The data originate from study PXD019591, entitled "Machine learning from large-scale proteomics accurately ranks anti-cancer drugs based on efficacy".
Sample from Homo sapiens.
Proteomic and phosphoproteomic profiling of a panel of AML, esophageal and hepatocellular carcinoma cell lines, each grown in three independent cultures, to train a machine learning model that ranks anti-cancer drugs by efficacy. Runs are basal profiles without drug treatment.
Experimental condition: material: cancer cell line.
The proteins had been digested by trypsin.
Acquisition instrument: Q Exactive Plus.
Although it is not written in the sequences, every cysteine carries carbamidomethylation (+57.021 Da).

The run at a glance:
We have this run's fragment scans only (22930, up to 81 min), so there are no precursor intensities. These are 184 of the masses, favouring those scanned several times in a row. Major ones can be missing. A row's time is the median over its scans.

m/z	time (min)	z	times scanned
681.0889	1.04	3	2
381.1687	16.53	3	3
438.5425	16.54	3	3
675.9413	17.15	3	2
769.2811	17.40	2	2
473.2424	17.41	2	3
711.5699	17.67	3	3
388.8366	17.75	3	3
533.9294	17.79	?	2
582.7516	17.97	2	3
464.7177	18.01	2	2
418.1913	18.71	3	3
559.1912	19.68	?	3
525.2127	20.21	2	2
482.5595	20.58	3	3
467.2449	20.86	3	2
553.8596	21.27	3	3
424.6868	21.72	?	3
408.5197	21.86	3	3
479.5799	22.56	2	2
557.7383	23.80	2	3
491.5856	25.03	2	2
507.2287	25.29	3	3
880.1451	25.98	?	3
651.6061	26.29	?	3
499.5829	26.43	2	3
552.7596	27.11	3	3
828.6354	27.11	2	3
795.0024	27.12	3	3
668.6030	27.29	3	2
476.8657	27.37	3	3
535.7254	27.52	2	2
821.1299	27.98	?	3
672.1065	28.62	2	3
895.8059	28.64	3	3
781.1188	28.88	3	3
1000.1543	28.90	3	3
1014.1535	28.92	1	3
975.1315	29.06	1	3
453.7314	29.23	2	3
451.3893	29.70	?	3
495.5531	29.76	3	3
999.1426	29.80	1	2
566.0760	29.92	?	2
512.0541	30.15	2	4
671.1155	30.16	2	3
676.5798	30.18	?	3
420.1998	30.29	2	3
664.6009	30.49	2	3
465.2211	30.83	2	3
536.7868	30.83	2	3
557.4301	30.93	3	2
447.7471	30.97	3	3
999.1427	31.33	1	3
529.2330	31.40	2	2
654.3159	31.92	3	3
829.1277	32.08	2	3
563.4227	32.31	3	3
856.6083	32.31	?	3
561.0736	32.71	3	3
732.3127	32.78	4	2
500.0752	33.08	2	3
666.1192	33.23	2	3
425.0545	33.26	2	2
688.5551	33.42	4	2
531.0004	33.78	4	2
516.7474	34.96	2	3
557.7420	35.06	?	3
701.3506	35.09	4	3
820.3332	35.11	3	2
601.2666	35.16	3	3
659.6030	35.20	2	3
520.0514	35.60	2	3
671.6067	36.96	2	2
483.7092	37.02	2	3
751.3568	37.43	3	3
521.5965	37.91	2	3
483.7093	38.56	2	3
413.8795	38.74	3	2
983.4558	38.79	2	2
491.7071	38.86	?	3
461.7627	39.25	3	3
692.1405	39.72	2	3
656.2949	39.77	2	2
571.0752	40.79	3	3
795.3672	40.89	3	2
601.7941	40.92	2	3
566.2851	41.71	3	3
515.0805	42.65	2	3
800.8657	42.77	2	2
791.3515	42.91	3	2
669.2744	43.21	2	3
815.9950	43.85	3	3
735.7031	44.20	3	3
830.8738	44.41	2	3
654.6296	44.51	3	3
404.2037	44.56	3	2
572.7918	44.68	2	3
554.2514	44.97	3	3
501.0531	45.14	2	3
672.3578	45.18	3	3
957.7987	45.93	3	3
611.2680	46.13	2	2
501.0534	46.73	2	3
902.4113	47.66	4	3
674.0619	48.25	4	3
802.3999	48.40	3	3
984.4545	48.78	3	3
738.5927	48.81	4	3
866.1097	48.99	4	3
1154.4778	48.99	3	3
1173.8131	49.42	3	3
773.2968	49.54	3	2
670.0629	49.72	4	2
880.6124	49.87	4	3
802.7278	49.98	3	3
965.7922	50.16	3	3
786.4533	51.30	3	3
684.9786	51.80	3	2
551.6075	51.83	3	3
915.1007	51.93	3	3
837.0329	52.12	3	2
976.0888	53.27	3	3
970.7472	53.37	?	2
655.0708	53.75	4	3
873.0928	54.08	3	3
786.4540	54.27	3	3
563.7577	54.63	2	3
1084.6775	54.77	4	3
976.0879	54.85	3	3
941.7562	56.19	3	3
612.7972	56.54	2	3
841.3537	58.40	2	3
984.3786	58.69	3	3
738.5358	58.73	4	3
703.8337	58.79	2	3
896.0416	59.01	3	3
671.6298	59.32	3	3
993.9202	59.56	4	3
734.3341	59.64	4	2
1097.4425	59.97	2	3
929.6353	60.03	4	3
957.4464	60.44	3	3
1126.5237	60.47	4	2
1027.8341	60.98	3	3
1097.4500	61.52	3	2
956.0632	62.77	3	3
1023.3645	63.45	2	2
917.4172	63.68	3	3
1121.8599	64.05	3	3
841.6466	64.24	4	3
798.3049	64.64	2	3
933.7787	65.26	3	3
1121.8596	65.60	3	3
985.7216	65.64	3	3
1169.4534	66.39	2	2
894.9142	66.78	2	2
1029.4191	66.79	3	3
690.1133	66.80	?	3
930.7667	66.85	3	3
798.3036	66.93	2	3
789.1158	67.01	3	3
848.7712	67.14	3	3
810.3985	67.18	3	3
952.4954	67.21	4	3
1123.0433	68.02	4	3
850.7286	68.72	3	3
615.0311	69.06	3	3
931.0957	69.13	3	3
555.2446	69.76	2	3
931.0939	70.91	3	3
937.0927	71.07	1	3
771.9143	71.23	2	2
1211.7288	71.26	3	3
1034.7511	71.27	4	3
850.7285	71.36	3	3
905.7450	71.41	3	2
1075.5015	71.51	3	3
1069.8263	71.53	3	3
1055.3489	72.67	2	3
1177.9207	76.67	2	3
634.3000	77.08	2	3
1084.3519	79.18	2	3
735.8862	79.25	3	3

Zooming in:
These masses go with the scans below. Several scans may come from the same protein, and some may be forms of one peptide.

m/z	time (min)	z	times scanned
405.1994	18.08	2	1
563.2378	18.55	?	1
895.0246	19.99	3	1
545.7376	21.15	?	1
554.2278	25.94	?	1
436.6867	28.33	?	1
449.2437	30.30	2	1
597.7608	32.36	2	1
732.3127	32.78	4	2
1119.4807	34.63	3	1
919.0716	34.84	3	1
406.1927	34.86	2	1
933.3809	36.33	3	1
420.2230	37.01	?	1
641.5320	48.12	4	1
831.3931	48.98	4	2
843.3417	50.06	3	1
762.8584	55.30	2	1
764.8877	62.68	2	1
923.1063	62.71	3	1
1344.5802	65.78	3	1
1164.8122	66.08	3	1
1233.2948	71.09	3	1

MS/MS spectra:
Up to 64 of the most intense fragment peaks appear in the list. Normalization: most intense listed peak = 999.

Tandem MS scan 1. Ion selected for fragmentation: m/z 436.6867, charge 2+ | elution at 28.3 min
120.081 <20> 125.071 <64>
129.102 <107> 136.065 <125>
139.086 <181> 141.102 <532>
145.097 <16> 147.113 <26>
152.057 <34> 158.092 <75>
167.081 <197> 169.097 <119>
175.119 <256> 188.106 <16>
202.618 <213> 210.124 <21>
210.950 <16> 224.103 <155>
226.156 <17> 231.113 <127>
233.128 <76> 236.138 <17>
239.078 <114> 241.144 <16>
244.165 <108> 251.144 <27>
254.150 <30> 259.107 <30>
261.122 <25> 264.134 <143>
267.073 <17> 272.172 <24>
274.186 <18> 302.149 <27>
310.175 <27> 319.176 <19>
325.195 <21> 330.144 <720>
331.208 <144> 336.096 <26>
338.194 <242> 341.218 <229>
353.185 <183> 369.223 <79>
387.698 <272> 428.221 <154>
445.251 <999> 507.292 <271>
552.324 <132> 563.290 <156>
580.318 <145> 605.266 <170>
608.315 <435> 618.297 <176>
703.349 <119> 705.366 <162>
Labelled peaks: y1 +R at 175.119, y2 +V at 274.186, y3 +G at 331.208, y4 +N at 445.251, y5 +Y at 608.315, y6 +P at 705.366, y6 2+ at 353.185, y1-NH3 at 158.092, y4-NH3 at 428.221, b2-H3PO4 at 167.081, b3-H3PO4 at 330.144, parent-H3PO4 2+ at 387.698, internal PY-CO at 233.128, internal PY at 261.122
Proposed peptide: S[Phospho]PYNGVR
Est. probability: 0.99
Close rivals: none close
From: Cyclin-L1 (CCNL1, Q9UK58)

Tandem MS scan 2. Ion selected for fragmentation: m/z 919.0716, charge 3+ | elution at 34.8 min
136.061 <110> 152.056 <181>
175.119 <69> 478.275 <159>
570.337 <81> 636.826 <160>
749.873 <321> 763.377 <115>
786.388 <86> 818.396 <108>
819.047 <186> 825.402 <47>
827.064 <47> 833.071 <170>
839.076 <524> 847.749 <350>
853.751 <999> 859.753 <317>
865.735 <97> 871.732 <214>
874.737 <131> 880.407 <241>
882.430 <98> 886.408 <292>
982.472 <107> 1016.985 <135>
Labelled peaks: y1 +R at 175.119, y5 at 570.337, y9 2+ at 478.275, y12 2+ +GME at 636.826, y14 2+ +PE at 749.873, y15 2+ +H at 818.396, y17 2+ +GA at 882.430, y19 2+ +EA at 982.472, y20-H3PO4 2+ at 1016.985, parent-H3PO4 3+ at 886.408
Proposed peptide: TTS[Phospho]VRS[Phospho]EAGAHPEGMEGATRPGLQR
Est. probability: 0.30
Close rivals: T[Phospho]TSVRS[Phospho]EAGAHPEGMEGATRPGLQR (0.25); TT[Phospho]SVRS[Phospho]EAGAHPEGMEGATRPGLQR (0.20); T[Phospho]TS[Phospho]VRSEAGAHPEGMEGATRPGLQR (0.05); other (0.20)
The site of the modification is ambiguous.
From: S-geranylgeranyl-glutathione receptor P2RY8 (P2RY8, Q86VZ1), if the peptide is right

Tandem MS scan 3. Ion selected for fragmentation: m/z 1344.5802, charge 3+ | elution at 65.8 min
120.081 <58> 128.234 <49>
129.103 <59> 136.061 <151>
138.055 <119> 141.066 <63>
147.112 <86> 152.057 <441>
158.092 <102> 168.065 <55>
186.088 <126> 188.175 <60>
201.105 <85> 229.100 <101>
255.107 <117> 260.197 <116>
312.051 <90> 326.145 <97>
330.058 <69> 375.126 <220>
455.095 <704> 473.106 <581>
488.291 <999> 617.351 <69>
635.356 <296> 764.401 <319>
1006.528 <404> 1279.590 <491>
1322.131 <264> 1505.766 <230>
Labelled peaks: y1 +K at 147.112, y2 +L at 260.197, y4 +PM at 488.291, y5 +F at 635.356, y6 +E at 764.401, y8 +LE at 1006.528, y12 at 1505.766, b2 +NA at 186.088, y1-H2O at 129.103, b3-H2O at 255.107, b4-H2O at 326.145, a2 at 158.092, internal PM-CO at 201.105, internal PM at 229.100, immonium F at 120.081
Proposed peptide: NASAS[Phospho]FQELEDKKELS[Phospho]EESEDEELQLEEFPMLK
Est. probability: 0.15
Close rivals: NAS[Phospho]ASFQELEDKKELS[Phospho]EESEDEELQLEEFPMLK (0.15); NASASFQELEDKKELS[Phospho]EES[Phospho]EDEELQLEEFPMLK (0.15); NASAS[Phospho]FQELEDKKELSEES[Phospho]EDEELQLEEFPMLK (0.15); other (0.40)
The site of the modification is ambiguous.
From: DnaJ homolog subfamily C member 2 (DNAJC2, Q99543), if the peptide is right

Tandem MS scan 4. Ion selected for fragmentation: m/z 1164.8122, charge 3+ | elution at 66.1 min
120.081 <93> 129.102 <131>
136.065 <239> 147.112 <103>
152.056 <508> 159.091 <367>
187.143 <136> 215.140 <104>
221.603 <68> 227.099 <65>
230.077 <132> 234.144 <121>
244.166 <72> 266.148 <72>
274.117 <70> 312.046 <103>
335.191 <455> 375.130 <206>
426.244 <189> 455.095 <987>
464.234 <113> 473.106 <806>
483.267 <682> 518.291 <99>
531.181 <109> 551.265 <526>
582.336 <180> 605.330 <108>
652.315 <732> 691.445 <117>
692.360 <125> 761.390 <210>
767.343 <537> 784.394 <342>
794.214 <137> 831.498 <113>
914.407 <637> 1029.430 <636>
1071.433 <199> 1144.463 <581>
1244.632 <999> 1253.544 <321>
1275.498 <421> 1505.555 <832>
Labelled peaks: y1 +K at 147.112, y2 +S at 234.144, y3 +T at 335.191, y4 +E at 464.234, y5 +S at 551.265, y6 +T at 652.315, y7 +D at 767.343, y8 +F at 914.407, y9 +D at 1029.430, y10 +D at 1144.463, y11 +M at 1275.498, y13 +DD at 1505.555, b4 at 518.291, b5 +S at 605.330, b6 +S at 692.360, b9 +S[Phospho]PD at 1071.433, y1-H2O at 129.102, b7-H3PO4 at 761.390, b11-H2O at 1253.544, internal TI-CO at 187.143, internal TI at 215.140, internal ND at 230.077, internal NDWD at 531.181, immonium F at 120.081, immonium W at 159.091
Proposed peptide: KLEFSSS[Phospho]PDSLSTINDWDDMDDFDTSETSK
Est. probability: 0.95
Close rivals: none close
From: RecQ-like DNA helicase BLM (BLM, P54132)

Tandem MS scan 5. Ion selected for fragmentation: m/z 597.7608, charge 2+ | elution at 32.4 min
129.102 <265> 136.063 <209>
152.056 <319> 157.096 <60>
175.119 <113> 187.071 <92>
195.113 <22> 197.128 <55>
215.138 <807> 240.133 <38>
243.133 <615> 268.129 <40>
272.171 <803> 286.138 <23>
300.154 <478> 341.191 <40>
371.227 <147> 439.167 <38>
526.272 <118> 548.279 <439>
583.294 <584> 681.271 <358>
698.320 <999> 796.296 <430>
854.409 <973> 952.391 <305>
Labelled peaks: y1 +R at 175.119, y2 +P at 272.171, y3 +S[Phospho] at 439.167, y6 +GGQ at 681.271, y7 +D at 796.296, y9 +GV at 952.391, b2 +LE at 243.133, b3 +G at 300.154, y3-H3PO4 at 341.191, y5-H3PO4 at 526.272, y6-H3PO4 at 583.294, y7-H3PO4 at 698.320, y9-H3PO4 at 854.409, a2 at 215.138, internal GV-CO at 129.102, internal GV at 157.096, internal EG at 187.071, internal EGV-H2O at 268.129, internal EGV at 286.138
Proposed peptide: LEGVDGGQS[Phospho]PR
Est. probability: 0.99
Close rivals: none close
From: Eukaryotic elongation factor 2 kinase (EEF2K, O00418)

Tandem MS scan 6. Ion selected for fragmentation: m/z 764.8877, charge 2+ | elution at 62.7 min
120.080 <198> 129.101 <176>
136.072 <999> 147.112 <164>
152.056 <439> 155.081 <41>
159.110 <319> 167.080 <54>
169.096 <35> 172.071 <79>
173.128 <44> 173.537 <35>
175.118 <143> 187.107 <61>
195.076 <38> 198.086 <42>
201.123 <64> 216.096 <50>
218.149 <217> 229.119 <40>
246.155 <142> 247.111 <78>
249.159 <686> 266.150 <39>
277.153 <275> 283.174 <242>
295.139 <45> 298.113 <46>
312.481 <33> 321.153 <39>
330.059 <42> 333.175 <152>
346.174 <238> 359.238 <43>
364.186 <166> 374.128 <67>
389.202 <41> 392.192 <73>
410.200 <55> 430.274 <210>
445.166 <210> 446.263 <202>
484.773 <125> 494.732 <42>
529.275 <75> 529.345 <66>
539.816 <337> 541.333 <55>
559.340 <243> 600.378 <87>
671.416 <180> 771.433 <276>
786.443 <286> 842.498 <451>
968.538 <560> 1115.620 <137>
Labelled peaks: y1 +K at 147.112, y2 +A at 218.149, y3 +D at 333.175, y4 +L at 446.263, y5 +L at 559.340, y8 +PSV at 842.498, b2 +YL at 277.153, b3 +S at 364.186, y1-H2O at 129.101, y2-NH3 at 201.123, y5-H2O at 541.333, y10-H3PO4 at 968.538, y10-H3PO4 2+ at 484.773, b3-H2O at 346.174, a2 at 249.159
Proposed peptide: YLSVGS[Phospho]PSVLLDAK
Est. probability: 0.99
Close rivals: none close
From: Centromere protein C (CENPC, Q03188)

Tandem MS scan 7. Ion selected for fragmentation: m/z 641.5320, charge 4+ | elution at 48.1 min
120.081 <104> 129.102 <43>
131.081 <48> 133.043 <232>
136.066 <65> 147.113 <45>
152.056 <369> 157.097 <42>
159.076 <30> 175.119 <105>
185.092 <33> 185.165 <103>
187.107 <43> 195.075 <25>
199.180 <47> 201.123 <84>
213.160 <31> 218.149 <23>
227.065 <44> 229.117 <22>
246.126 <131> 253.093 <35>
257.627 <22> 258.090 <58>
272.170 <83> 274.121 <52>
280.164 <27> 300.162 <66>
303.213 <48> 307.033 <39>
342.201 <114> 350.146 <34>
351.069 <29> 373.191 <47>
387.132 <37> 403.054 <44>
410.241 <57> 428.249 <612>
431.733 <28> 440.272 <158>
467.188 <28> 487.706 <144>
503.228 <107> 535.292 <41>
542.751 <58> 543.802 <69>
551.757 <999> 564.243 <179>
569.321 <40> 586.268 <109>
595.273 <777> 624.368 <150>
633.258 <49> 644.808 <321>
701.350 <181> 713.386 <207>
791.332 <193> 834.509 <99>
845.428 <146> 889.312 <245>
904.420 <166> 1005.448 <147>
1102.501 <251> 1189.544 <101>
Labelled peaks: y1 +K at 147.113, y2 +R at 303.213, y3 +H at 440.272, y4 +E at 569.321, y6 +EF at 845.428, y7 +C at 1005.448, y7 2+ at 503.228, y8 +P at 1102.501, y8 2+ at 551.757, y9 +S at 1189.544, y9 2+ at 595.273, y10 2+ +V at 644.808, y11 2+ +L at 701.350, b2 +SA at 159.076, b8 at 889.312, y1-H2O at 129.102, y8-H2O 2+ at 542.751, y9-H2O 2+ at 586.268, b8-H3PO4 at 791.332, b9-H3PO4 at 904.420, a2 at 131.081, internal SP-CO at 157.097, internal SP at 185.092, internal LV-CO at 185.165, internal VS at 187.107, internal DL-CO at 201.123, internal LV at 213.160, internal DL at 229.117, internal LC-CO at 246.126, internal HD at 253.093, internal PC at 258.090, internal LC at 274.121, internal PHD at 350.146, internal CLV at 373.191, internal PCE at 387.132, internal HDVD at 467.188, internal PHDVD at 564.243, immonium F at 120.081, immonium C(cam) at 133.043
Proposed peptide: SAS[Phospho]PHDVDLCLVSPCEFEHRK
Est. probability: 0.90
Close rivals: S[Phospho]ASPHDVDLCLVSPCEFEHRK (0.05)
The site of the modification is ambiguous.
From: Microtubule-associated protein 1S (MAP1S, Q66K74)

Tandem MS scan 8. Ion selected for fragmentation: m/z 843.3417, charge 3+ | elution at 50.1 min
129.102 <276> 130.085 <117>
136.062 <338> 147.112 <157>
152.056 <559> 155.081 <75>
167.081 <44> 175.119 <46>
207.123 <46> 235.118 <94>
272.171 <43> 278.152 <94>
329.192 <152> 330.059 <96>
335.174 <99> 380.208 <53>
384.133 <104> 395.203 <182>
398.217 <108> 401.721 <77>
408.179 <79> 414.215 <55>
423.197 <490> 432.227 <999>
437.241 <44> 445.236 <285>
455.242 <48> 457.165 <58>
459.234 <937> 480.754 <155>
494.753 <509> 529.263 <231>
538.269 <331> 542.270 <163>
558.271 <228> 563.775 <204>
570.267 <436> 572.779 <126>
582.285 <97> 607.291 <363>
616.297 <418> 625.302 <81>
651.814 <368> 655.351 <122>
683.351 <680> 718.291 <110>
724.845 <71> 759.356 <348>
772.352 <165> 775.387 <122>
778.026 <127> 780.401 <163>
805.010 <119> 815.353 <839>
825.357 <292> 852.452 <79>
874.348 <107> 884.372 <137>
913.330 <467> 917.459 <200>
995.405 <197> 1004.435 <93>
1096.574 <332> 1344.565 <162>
Labelled peaks: y1 +K at 147.112, y2 +M at 278.152, y3 +G at 335.174, y4 +P at 432.227, y8 at 913.330, y8 2+ at 457.165, b4 at 423.197, b5 +F at 570.267, b6 +L at 683.351, b7 +P at 780.401, b8 +H at 917.459, b8 2+ at 459.234, b9 2+ +A at 494.753, b10 2+ +S at 538.269, b12 2+ +SS at 625.302, b14 2+ +AQ at 724.845, y1-H2O at 129.102, y1-NH3 at 130.085, y4-H2O at 414.215, y6-H3PO4 at 558.271, y8-H3PO4 at 815.353, y8-H3PO4 2+ at 408.179, y17-H3PO4 2+ at 874.348, y19-H3PO4 2+ at 1004.435, b10-H2O 2+ at 529.263, b11-H2O 2+ at 572.779, b12-H2O 2+ at 616.297, b13-H2O 2+ at 651.814, b15-H3PO4 2+ at 759.356, a4 at 395.203, a5 at 542.270, a6 at 655.351, internal PG at 155.081, internal PH-CO at 207.123, internal PH at 235.118, internal LHF at 398.217, internal GLHF at 455.242
Proposed peptide: DGLHFLPHASSSAQS[Phospho]PCGS[Phospho]PGMK
Est. probability: 0.65
Close rivals: DGLHFLPHASS[Phospho]SAQSPCGS[Phospho]PGMK (0.20); DGLHFLPHAS[Phospho]SSAQSPCGS[Phospho]PGMK (0.10)
The site of the modification is ambiguous.
From: Girdin (CCDC88A, Q3V6T2)

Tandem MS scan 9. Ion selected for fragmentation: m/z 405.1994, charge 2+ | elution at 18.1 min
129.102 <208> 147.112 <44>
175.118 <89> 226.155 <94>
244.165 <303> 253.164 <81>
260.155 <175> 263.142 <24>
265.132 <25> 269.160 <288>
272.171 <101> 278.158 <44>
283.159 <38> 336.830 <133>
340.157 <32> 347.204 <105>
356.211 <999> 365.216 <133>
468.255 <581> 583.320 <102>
Labelled peaks: y1 +K at 147.112, y2 +P at 244.165, y1-H2O at 129.102, y2-H2O at 226.155, y6-H3PO4 at 583.320, b5-H3PO4 at 468.255, b6-H3PO4 2+ at 283.159, parent-H3PO4 2+ at 356.211
Proposed peptide: KQAAS[Phospho]PK
Est. probability: 0.98
Close rivals: none close
From: Solute carrier family 26 member 6 (SLC26A6, Q9BXS9)

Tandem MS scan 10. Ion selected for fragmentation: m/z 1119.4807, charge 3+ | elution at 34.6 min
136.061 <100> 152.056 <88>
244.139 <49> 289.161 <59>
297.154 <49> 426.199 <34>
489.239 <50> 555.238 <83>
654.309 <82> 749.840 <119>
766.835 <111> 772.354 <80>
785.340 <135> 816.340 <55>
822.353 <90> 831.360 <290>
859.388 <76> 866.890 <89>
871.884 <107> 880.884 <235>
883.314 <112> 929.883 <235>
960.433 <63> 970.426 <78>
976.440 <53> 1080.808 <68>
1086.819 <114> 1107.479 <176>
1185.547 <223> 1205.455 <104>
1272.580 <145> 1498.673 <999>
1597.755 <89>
Labelled peaks: y2 +NR at 289.161, y4 +AE at 489.239, y7 +GPE at 772.354, y8 +S at 859.388, y9 +T at 960.433, y11 +PQ at 1185.547, y12 +S at 1272.580, y14 +PE at 1498.673, y14 2+ at 749.840, y15 +V at 1597.755, b2 +RS at 244.139, b7 at 883.314, b10 +GQH at 1205.455, b16 2+ at 929.883, b7-H3PO4 at 785.340, b9-H3PO4 at 970.426, b10-H3PO4 at 1107.479, b14-H3PO4 2+ at 766.835, b15-H3PO4 2+ at 831.360, b16-H3PO4 2+ at 880.884, parent-H3PO4 3+ at 1086.819, internal PAQ at 297.154, internal PAQE at 426.199, internal PAQEE at 555.238, internal PAQEEV at 654.309
Proposed peptide: RSS[Phospho]EEVDGQHPAQEEVPESPQTSGPEAENR
Est. probability: 0.60
Close rivals: RS[Phospho]SEEVDGQHPAQEEVPESPQTSGPEAENR (0.25)
The site of the modification is ambiguous.
From: CapZ-interacting protein (RCSD1, Q6JBY9)

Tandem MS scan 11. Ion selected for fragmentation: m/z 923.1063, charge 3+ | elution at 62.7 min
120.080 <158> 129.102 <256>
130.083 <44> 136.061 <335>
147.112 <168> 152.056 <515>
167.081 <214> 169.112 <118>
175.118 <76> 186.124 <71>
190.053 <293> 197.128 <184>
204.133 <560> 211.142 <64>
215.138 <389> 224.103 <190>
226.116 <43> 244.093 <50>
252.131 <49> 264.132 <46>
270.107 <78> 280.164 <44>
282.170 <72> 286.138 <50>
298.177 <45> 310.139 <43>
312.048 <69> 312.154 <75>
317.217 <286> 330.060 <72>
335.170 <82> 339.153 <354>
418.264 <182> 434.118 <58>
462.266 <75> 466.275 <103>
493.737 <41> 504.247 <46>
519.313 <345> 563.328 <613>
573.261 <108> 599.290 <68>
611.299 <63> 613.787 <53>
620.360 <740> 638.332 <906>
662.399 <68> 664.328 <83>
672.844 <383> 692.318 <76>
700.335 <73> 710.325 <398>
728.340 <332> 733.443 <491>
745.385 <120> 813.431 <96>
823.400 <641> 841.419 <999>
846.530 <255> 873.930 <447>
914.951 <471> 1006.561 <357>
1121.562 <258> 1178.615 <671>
Labelled peaks: y1 +K at 147.112, y2 +G at 204.133, y3 +L at 317.217, y4 +T at 418.264, y5 +T at 519.313, y6 +T at 620.360, y7 +L at 733.443, y8 +L at 846.530, y9 +C at 1006.561, y11 +GD at 1178.615, y12 2+ +P at 638.332, b4 at 504.247, b6 +SH at 728.340, b7 +L at 841.419, b11 2+ at 613.787, y1-H2O at 129.102, y2-H2O at 186.124, y13-H3PO4 2+ at 672.844, y18-H3PO4 2+ at 914.951, b5-H2O at 573.261, b6-H2O at 710.325, b7-H2O at 823.400, a2 at 215.138, internal LP at 211.142, internal PGD at 270.107, internal LPS-H2O at 280.164, internal LPS at 298.177, immonium F at 120.080
Proposed peptide: ELNFSHLPSNSVS[Phospho]PGDCLLTTTLGK
Est. probability: 0.80
Close rivals: ELNFSHLPSNS[Phospho]VSPGDCLLTTTLGK (0.15); ELNFSHLPS[Phospho]NSVSPGDCLLTTTLGK (0.05)
The site of the modification is ambiguous.
From: RecQ-like DNA helicase BLM (BLM, P54132)

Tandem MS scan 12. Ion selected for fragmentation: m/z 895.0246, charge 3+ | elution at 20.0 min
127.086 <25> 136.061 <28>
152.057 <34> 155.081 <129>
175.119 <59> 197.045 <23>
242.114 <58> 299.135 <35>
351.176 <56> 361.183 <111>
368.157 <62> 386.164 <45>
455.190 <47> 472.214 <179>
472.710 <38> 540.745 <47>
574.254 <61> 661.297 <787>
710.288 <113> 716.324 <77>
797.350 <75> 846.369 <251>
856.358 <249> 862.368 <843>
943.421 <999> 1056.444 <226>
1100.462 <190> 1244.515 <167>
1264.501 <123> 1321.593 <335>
Labelled peaks: y1 +R at 175.119, y3 +GE at 361.183, y14 2+ at 710.288, b2 +PG at 155.081, b3 +S at 242.114, b4 +G at 299.135, b5 +S at 386.164, b15 at 1264.501, y6-H3PO4 at 574.254, y9-H3PO4 at 846.369, y10-H3PO4 at 943.421, y10-H3PO4 2+ at 472.214, y11-H3PO4 2+ at 540.745, y14-H3PO4 at 1321.593, y14-H3PO4 2+ at 661.297, y17-H3PO4 2+ at 797.350, y24-H3PO4 2+ at 1100.462, y28-H3PO4 2+ at 1244.515, b5-H2O at 368.157, b6-H2O at 455.190, a2 at 127.086, parent-H3PO4 3+ at 862.368
Proposed peptide: PGSGSSSGSSNSGSQPGSHPGSQS[Phospho]GSGER
Est. probability: 0.45
Close rivals: PGSGSSSGSSNSGSQPGSHPGSQSGS[Phospho]GER (0.35); PGSGSSSGSSNSGSQPGSHPGS[Phospho]QSGSGER (0.05)
The site of the modification is ambiguous.
From: Mitogen-activated protein kinase kinase kinase kinase 4 (MAP4K4, O95819)

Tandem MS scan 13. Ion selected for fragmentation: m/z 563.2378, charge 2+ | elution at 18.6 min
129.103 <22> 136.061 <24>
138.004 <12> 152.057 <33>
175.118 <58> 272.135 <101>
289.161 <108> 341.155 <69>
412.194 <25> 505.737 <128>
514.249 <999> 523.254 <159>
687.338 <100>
Labelled peaks: y1 +R at 175.118, y2 +N at 289.161, y6 at 687.338, b2 +RD at 272.135, b3-H3PO4 at 341.155, b4-H3PO4 at 412.194, parent-H3PO4 2+ at 514.249
Proposed peptide: RDS[Phospho]APTENR
Est. probability: 0.99
Close rivals: none close
From: Rho guanine nucleotide exchange factor 18 (ARHGEF18, Q6ZSZ5)

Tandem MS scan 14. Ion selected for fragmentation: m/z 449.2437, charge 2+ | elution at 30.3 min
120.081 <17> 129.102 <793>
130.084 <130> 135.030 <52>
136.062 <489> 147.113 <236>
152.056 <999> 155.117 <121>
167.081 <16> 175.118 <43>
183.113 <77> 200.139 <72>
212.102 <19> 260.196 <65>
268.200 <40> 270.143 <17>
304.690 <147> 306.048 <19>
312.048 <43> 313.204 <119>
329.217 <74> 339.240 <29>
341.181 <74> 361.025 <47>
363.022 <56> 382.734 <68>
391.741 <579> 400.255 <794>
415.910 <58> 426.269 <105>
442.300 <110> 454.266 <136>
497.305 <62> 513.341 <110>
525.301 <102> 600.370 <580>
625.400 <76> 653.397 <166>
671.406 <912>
Labelled peaks: y1 +K at 147.113, b2 +KA at 200.139, b4 +SL at 400.255, b5 +L at 513.341, y1-H2O at 129.102, y1-NH3 at 130.084, y6-H3PO4 at 600.370, y7-H3PO4 at 671.406, b2-NH3 at 183.113, b3-NH3 at 270.143, b7-H3PO4 at 653.397
Proposed peptide: KASLLS[Phospho]AK
Est. probability: 0.90
Close rivals: KAS[Phospho]LLSAK (0.05)
The site of the modification is ambiguous.
From: SAM and SH3 domain-containing protein 1 (SASH1, O94885)

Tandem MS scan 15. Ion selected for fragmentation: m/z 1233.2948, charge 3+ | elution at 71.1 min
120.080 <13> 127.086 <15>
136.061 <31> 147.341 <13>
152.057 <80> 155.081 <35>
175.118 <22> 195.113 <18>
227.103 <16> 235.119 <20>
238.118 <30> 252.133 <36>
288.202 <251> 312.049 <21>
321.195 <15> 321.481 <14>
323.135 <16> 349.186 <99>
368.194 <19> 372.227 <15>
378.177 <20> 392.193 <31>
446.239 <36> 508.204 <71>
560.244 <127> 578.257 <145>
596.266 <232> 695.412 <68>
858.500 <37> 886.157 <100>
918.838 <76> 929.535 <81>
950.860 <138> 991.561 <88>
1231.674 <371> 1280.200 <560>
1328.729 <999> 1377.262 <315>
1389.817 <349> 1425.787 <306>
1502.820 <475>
Labelled peaks: y1 +R at 175.118, y2 +L at 288.202, y8 at 858.500, y9 +A at 929.535, y13 at 1389.817, y13 2+ at 695.412, y21 2+ at 991.561, y27 2+ at 1231.674, y28 2+ +P at 1280.200, y29 2+ +P at 1328.729, y30 2+ +P at 1377.262, y31 2+ +P at 1425.787, y33 2+ +PG at 1502.820, b7-H3PO4 at 596.266, internal PG-CO at 127.086, internal PG at 155.081, internal PP at 195.113, internal PH at 235.119, internal PGP at 252.133, internal PGPP at 349.186, internal PGAAA at 368.194, internal PGPPP at 446.239
Proposed peptide: EAAS[Phospho]PGTPGPPPPPPAASGPGPGAAAAPHLLAASILADLR
Est. probability: 0.80
Close rivals: EAASPGT[Phospho]PGPPPPPPAASGPGPGAAAAPHLLAASILADLR (0.05)
The site of the modification is ambiguous.
From: Krueppel-like factor 16 (KLF16, Q9BXK1)

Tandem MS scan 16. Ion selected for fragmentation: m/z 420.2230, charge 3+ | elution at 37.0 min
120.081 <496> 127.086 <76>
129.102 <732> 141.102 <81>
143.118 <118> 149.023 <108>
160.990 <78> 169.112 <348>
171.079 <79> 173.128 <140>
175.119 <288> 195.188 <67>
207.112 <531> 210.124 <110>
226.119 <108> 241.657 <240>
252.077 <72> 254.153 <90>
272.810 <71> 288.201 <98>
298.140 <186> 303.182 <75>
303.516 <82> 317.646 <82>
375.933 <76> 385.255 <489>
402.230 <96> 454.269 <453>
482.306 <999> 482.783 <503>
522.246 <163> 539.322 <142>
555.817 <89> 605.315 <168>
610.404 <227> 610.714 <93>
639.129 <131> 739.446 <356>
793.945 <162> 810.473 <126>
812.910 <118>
Labelled peaks: y1 +R at 175.119, y2 +L at 288.201, y3 +P at 385.255, y4 +P at 482.306, y4 2+ at 241.657, y5 +K at 610.404, y6 +E at 739.446, y7 +A at 810.473, y8 2+ +P at 454.269, y8 3+ at 303.182, y9 2+ +G at 482.783, y10 2+ +L at 539.322, b3-H3PO4 at 254.153, internal GPA at 226.119, internal PAE at 298.140, y8 3+ isotope at 303.516
Proposed peptide: T[Phospho]LGPAEKPPLR
Est. probability: 0.99
Close rivals: none close
From: CapZ-interacting protein (RCSD1, Q6JBY9)

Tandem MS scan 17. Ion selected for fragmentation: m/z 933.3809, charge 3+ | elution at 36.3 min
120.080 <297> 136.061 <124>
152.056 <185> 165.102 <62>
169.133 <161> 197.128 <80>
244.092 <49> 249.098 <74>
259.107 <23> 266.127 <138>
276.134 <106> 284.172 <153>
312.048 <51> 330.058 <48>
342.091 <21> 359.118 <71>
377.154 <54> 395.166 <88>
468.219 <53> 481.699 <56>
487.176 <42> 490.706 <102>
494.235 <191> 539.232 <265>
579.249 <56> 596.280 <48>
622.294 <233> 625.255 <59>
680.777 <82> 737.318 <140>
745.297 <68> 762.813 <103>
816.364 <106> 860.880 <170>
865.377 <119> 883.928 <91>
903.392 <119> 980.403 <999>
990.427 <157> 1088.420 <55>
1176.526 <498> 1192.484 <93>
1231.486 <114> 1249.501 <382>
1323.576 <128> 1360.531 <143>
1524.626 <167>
Labelled peaks: y2 +HK at 284.172, b2 +HQ at 266.127, b3 +E at 395.166, b4 +V at 494.235, b5 +Q at 622.294, b6 +D at 737.318, b7 +Q at 865.377, b8 +D at 980.403, b8 2+ at 490.706, b9 2+ +P at 539.232, b10 +V at 1176.526, y4-H3PO4 at 468.219, y5-H3PO4 at 596.280, y7-H3PO4 at 816.364, y8-H3PO4 at 903.392, y9-H3PO4 at 990.427, y11-H3PO4 at 1192.484, y12-H3PO4 at 1249.501, y12-H3PO4 2+ at 625.255, y14-H3PO4 at 1524.626, y14-H3PO4 2+ at 762.813, y16-H3PO4 2+ at 860.880, b2-NH3 at 249.098, b3-H2O at 377.154, b8-H2O 2+ at 481.699, internal PV-CO at 169.133, internal PV at 197.128, internal QD at 244.092, internal FQ at 276.134, internal DQD at 359.118, internal QDQD at 487.176, immonium F at 120.080
Proposed peptide: HQEVQDQDPVFQGSDSSGYQS[Phospho]DHK
Est. probability: 0.98
Close rivals: none close
From: DNA-directed RNA polymerase I subunit RPA43 (POLR1F, Q3B726)

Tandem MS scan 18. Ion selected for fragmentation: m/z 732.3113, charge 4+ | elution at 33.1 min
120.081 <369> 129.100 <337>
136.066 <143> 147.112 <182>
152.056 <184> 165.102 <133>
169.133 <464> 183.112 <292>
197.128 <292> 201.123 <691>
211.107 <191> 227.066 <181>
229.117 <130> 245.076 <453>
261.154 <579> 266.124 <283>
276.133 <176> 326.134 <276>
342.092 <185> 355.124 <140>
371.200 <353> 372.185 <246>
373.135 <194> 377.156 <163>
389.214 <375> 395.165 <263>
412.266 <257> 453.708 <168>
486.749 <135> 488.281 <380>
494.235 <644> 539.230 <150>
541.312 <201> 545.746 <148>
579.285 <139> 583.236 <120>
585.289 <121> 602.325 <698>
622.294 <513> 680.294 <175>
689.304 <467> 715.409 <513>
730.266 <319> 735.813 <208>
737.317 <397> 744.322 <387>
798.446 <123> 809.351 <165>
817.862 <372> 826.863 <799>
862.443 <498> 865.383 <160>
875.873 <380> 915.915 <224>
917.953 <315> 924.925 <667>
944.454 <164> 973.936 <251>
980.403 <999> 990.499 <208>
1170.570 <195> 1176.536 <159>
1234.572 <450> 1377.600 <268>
Relative to scan 17, this peptide measures about 128.10 Da heavier. The peaks in common include that scan's b3, b4, b5, b6, b7, b8, b9 2+ and b10. Shifted by that mass: scan 17's y2 to 412.266 (y3 here).
Labelled peaks: y1 +K at 147.112, y3 +HK at 412.266, y9 3+ at 377.156, y15 2+ at 875.873, y17 2+ +PV at 973.936, b2 +HQ at 266.124, b3 +E at 395.165, b4 +V at 494.235, b5 +Q at 622.294, b6 +D at 737.317, b7 +Q at 865.383, b8 +D at 980.403, b9 2+ +P at 539.230, b10 +V at 1176.536, y1-H2O at 129.100, y8-H3PO4 at 944.454, y13-H3PO4 at 1377.600, y13-H3PO4 2+ at 689.304, y15-H3PO4 2+ at 826.863, y17-H3PO4 2+ at 924.925, immonium F at 120.081
Proposed peptide: HQEVQDQDPVFQGSDSSGYQS[Phospho]DHKK
Est. probability: 0.80
Close rivals: HQEVQDQDPVFQGSDS[Phospho]SGYQSDHKK (0.10); HQEVQDQDPVFQGS[Phospho]DSSGYQSDHKK (0.05)
The site of the modification is ambiguous.
From: DNA-directed RNA polymerase I subunit RPA43 (POLR1F, Q3B726)

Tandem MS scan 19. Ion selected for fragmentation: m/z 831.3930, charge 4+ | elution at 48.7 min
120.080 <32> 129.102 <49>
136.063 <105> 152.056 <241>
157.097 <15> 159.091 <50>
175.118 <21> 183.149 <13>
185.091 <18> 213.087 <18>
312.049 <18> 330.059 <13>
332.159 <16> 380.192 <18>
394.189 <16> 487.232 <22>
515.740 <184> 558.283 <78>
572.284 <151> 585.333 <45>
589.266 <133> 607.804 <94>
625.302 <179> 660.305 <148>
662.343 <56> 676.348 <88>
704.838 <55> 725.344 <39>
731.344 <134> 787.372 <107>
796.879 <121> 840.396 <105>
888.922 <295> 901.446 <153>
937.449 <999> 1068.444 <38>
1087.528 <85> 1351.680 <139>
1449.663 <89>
Labelled peaks: y1 +R at 175.118, y7 at 589.266, y8 +A at 660.305, y9 +A at 731.344, y11 +GL at 901.446, y12 +W at 1087.528, y15 2+ +PSH at 704.838, y17 2+ +PS at 796.879, y18 2+ +S at 840.396, y19 2+ +P at 888.922, y20 2+ +P at 937.449, y20 3+ at 625.302, b2 2+ +KK at 129.102, b6 at 585.333, b14 at 1449.663, b14-H3PO4 at 1351.680, b14-H3PO4 2+ at 676.348, internal GV at 157.097, internal PS at 185.091, internal PD at 213.087, immonium W at 159.091
Proposed peptide: KKGDGVLDS[Phospho]PDSGLPPSPSPSHWGLAAGGGGGER
Est. probability: 0.70
Close rivals: KKGDGVLDSPDS[Phospho]GLPPSPSPSHWGLAAGGGGGER (0.20)
The site of the modification is ambiguous.
From: Refilin-B (RFLNB, Q8N5W9)

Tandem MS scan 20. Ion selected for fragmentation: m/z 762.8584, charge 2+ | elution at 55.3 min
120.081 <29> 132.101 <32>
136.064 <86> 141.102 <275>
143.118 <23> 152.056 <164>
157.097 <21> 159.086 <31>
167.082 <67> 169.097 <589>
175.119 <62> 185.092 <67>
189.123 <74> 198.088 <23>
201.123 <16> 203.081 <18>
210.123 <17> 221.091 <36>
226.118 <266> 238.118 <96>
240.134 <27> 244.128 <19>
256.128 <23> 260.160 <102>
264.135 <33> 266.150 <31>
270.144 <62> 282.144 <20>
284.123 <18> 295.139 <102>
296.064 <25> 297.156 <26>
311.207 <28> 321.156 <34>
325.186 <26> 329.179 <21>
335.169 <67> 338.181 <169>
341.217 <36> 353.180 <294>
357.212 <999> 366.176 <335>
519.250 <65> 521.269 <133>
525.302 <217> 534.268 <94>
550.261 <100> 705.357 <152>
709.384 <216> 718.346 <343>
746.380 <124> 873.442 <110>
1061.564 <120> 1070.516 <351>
Labelled peaks: y1 +L at 132.101, y2 +G at 189.123, y3 +A at 260.160, y4 +P at 357.212, y6 +PA at 525.302, y8 +PS at 709.384, y12 at 1061.564, b3 +AGS[Phospho] at 296.064, b3-H3PO4 at 198.088, b4-H3PO4 at 295.139, b5-H3PO4 at 366.176, b7-H3PO4 at 550.261, b9-H3PO4 at 718.346, b13-H3PO4 at 1070.516, internal PA-CO at 141.102, internal PS-CO at 157.097, internal PS-H2O at 167.082, internal PA at 169.097, internal PS at 185.092, internal PAG at 226.118, internal APS-H2O at 238.118, internal APA at 240.134, internal APS at 256.128, internal PSP-H2O at 264.135, internal PAP at 266.150, internal PSP at 282.144, internal APAG at 297.156, internal PAPS at 353.180, internal PAPSPA at 521.269
Proposed peptide: AGS[Phospho]PAPSPAPSPAPAGL
Est. probability: 0.98
Close rivals: none close
From: Krueppel-like factor 16 (KLF16, Q9BXK1)

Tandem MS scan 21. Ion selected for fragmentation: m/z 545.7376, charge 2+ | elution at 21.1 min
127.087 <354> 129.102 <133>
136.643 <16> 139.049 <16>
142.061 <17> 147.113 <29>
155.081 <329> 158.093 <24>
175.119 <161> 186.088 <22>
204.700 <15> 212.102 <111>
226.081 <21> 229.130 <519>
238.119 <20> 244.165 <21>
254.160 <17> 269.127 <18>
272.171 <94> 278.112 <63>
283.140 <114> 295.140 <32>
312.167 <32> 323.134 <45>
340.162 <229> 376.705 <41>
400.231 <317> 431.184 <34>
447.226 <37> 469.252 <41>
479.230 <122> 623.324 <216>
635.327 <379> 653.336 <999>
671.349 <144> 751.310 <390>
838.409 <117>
Labelled peaks: y1 +R at 175.119, y3 +PQ at 400.231, y6 +PSS[Phospho] at 751.310, b2 +GP at 155.081, b3 +G at 212.102, b4 +Q at 340.162, y1-NH3 at 158.093, y4-H3PO4 at 469.252, y6-H3PO4 at 653.336, y7-H2O 2+ at 431.184, y8-H3PO4 at 838.409, b4-NH3 at 323.134, a2 at 127.087, a4 at 312.167, internal GQ at 186.088, internal PGQ at 283.140
Proposed peptide: GPGQPSS[Phospho]PQR
Est. probability: 0.98
Close rivals: none close
From: CD2 antigen cytoplasmic tail-binding protein 2 (CD2BP2, O95400)

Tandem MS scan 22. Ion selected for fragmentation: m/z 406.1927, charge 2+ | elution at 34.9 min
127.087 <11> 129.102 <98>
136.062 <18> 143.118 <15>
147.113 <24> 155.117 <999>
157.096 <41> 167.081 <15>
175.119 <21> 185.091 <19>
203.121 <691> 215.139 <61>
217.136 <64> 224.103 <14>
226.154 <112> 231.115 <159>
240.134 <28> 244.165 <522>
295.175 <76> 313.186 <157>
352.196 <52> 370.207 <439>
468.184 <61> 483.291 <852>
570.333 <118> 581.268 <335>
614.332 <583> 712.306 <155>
Labelled peaks: y1 +K at 147.113, y2 +P at 244.165, y4 +GS[Phospho] at 468.184, y5 +I at 581.268, y6 +M at 712.306, b2 +VM at 231.115, y1-H2O at 129.102, y2-H2O at 226.154, y3-H3PO4 at 313.186, y4-H3PO4 at 370.207, y5-H3PO4 at 483.291, y6-H3PO4 at 614.332, a2 at 203.121
Proposed peptide: VMIGS[Phospho]PK
Est. probability: 0.99
Close rivals: none close
From: Tensin-3 (TNS3, Q68CZ2)

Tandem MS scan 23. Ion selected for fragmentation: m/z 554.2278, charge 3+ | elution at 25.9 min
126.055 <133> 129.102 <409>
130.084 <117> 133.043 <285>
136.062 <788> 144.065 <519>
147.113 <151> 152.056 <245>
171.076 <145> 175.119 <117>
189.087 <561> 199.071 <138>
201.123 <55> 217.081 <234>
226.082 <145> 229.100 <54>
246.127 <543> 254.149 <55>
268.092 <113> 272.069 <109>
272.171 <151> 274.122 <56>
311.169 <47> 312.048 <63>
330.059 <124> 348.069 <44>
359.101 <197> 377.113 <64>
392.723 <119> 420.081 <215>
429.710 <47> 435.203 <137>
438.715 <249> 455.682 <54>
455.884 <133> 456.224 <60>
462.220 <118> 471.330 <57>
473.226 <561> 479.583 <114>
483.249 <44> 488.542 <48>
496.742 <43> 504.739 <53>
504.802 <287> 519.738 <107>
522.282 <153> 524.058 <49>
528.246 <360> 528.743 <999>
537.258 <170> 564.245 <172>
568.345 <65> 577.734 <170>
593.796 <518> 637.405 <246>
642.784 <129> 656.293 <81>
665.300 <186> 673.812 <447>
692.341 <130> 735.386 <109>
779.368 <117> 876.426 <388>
Labelled peaks: y1 +K at 147.113, y3 +CQ at 435.203, y4 +E at 564.245, y5 +K at 692.341, y6 +S at 779.368, y7 +P at 876.426, y7 2+ at 438.715, y10 2+ +IQS[Phospho] at 642.784, b2 +DT at 217.081, b3 +C at 377.113, y1-H2O at 129.102, y1-NH3 at 130.084, y7-H2O 2+ at 429.710, y8-H3PO4 2+ at 473.226, y9-H3PO4 2+ at 537.258, y9-NH3 2+ at 577.734, y10-H3PO4 2+ at 593.796, y11-H3PO4 2+ at 673.812, b2-H2O at 199.071, b3-H2O at 359.101, a2 at 189.087, immonium C(cam) at 133.043
Proposed peptide: DTCIQS[Phospho]PSKECQK
Est. probability: 0.99
Close rivals: none close
From: Centromere protein C (CENPC, Q03188)

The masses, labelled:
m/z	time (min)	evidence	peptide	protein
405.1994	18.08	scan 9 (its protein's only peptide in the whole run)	KQAAS[Phospho]PK	SLC26A6 (rests on one peptide)
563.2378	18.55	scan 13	RDS[Phospho]APTENR	ARHGEF18
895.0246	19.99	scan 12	PGSGSSSGSSNSGSQPGSHPGSQS[Phospho]GSGER (site uncertain)	MAP4K4
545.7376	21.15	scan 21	GPGQPSS[Phospho]PQR	CD2BP2
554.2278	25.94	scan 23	DTCIQS[Phospho]PSKECQK	CENPC
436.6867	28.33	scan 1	S[Phospho]PYNGVR	CCNL1
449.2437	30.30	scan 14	KASLLS[Phospho]AK (site uncertain)	SASH1
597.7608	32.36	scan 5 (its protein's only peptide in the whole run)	LEGVDGGQS[Phospho]PR	EEF2K (rests on one peptide)
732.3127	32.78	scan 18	HQEVQDQDPVFQGSDSSGYQS[Phospho]DHKK (site uncertain)	POLR1F
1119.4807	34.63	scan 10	RSS[Phospho]EEVDGQHPAQEEVPESPQTSGPEAENR (site uncertain)	RCSD1
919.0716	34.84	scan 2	TTS[Phospho]VRS[Phospho]EAGAHPEGMEGATRPGLQR (only a guess)	P2RY8, if the peptide is right
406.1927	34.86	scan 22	VMIGS[Phospho]PK	TNS3
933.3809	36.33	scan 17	HQEVQDQDPVFQGSDSSGYQS[Phospho]DHK	POLR1F
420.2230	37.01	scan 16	T[Phospho]LGPAEKPPLR	RCSD1
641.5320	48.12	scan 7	SAS[Phospho]PHDVDLCLVSPCEFEHRK (site uncertain)	MAP1S
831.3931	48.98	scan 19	KKGDGVLDS[Phospho]PDSGLPPSPSPSHWGLAAGGGGGER (site uncertain)	RFLNB
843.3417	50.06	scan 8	DGLHFLPHASSSAQS[Phospho]PCGS[Phospho]PGMK (site uncertain)	CCDC88A
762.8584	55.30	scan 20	AGS[Phospho]PAPSPAPSPAPAGL	KLF16
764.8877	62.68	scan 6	YLSVGS[Phospho]PSVLLDAK	CENPC
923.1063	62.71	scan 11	ELNFSHLPSNSVS[Phospho]PGDCLLTTTLGK (site uncertain)	BLM
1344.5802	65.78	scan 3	NASAS[Phospho]FQELEDKKELS[Phospho]EESEDEELQLEEFPMLK (only a guess)	DNAJC2, if the peptide is right
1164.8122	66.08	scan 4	KLEFSSS[Phospho]PDSLSTINDWDDMDDFDTSETSK	BLM
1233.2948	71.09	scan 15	EAAS[Phospho]PGTPGPPPPPPAASGPGPGAAAAPHLLAASILADLR (site uncertain)	KLF16

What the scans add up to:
- Scans 4 and 11: 2 peptides of RecQ-like DNA helicase BLM (BLM, P54132). These scans cover residues 138-167 and 452-476 of its 1417 residues.
- Scans 6 and 23: 2 peptides of Centromere protein C (CENPC, Q03188). These scans cover residues 68-80 and 153-166 of its 943 residues.
- Scans 10 and 16: 2 peptides of CapZ-interacting protein (RCSD1, Q6JBY9). These scans cover residues 230-240 and 266-295 of its 416 residues.
- Scans 15 and 20: 2 peptides of Krueppel-like factor 16 (KLF16, Q9BXK1). These scans cover residues 49-88 and 236-252 of its 252 residues.
- Scans 17 and 18: 2 peptides of DNA-directed RNA polymerase I subunit RPA43 (POLR1F, Q3B726). These scans cover residues 284-308 of its 338 residues.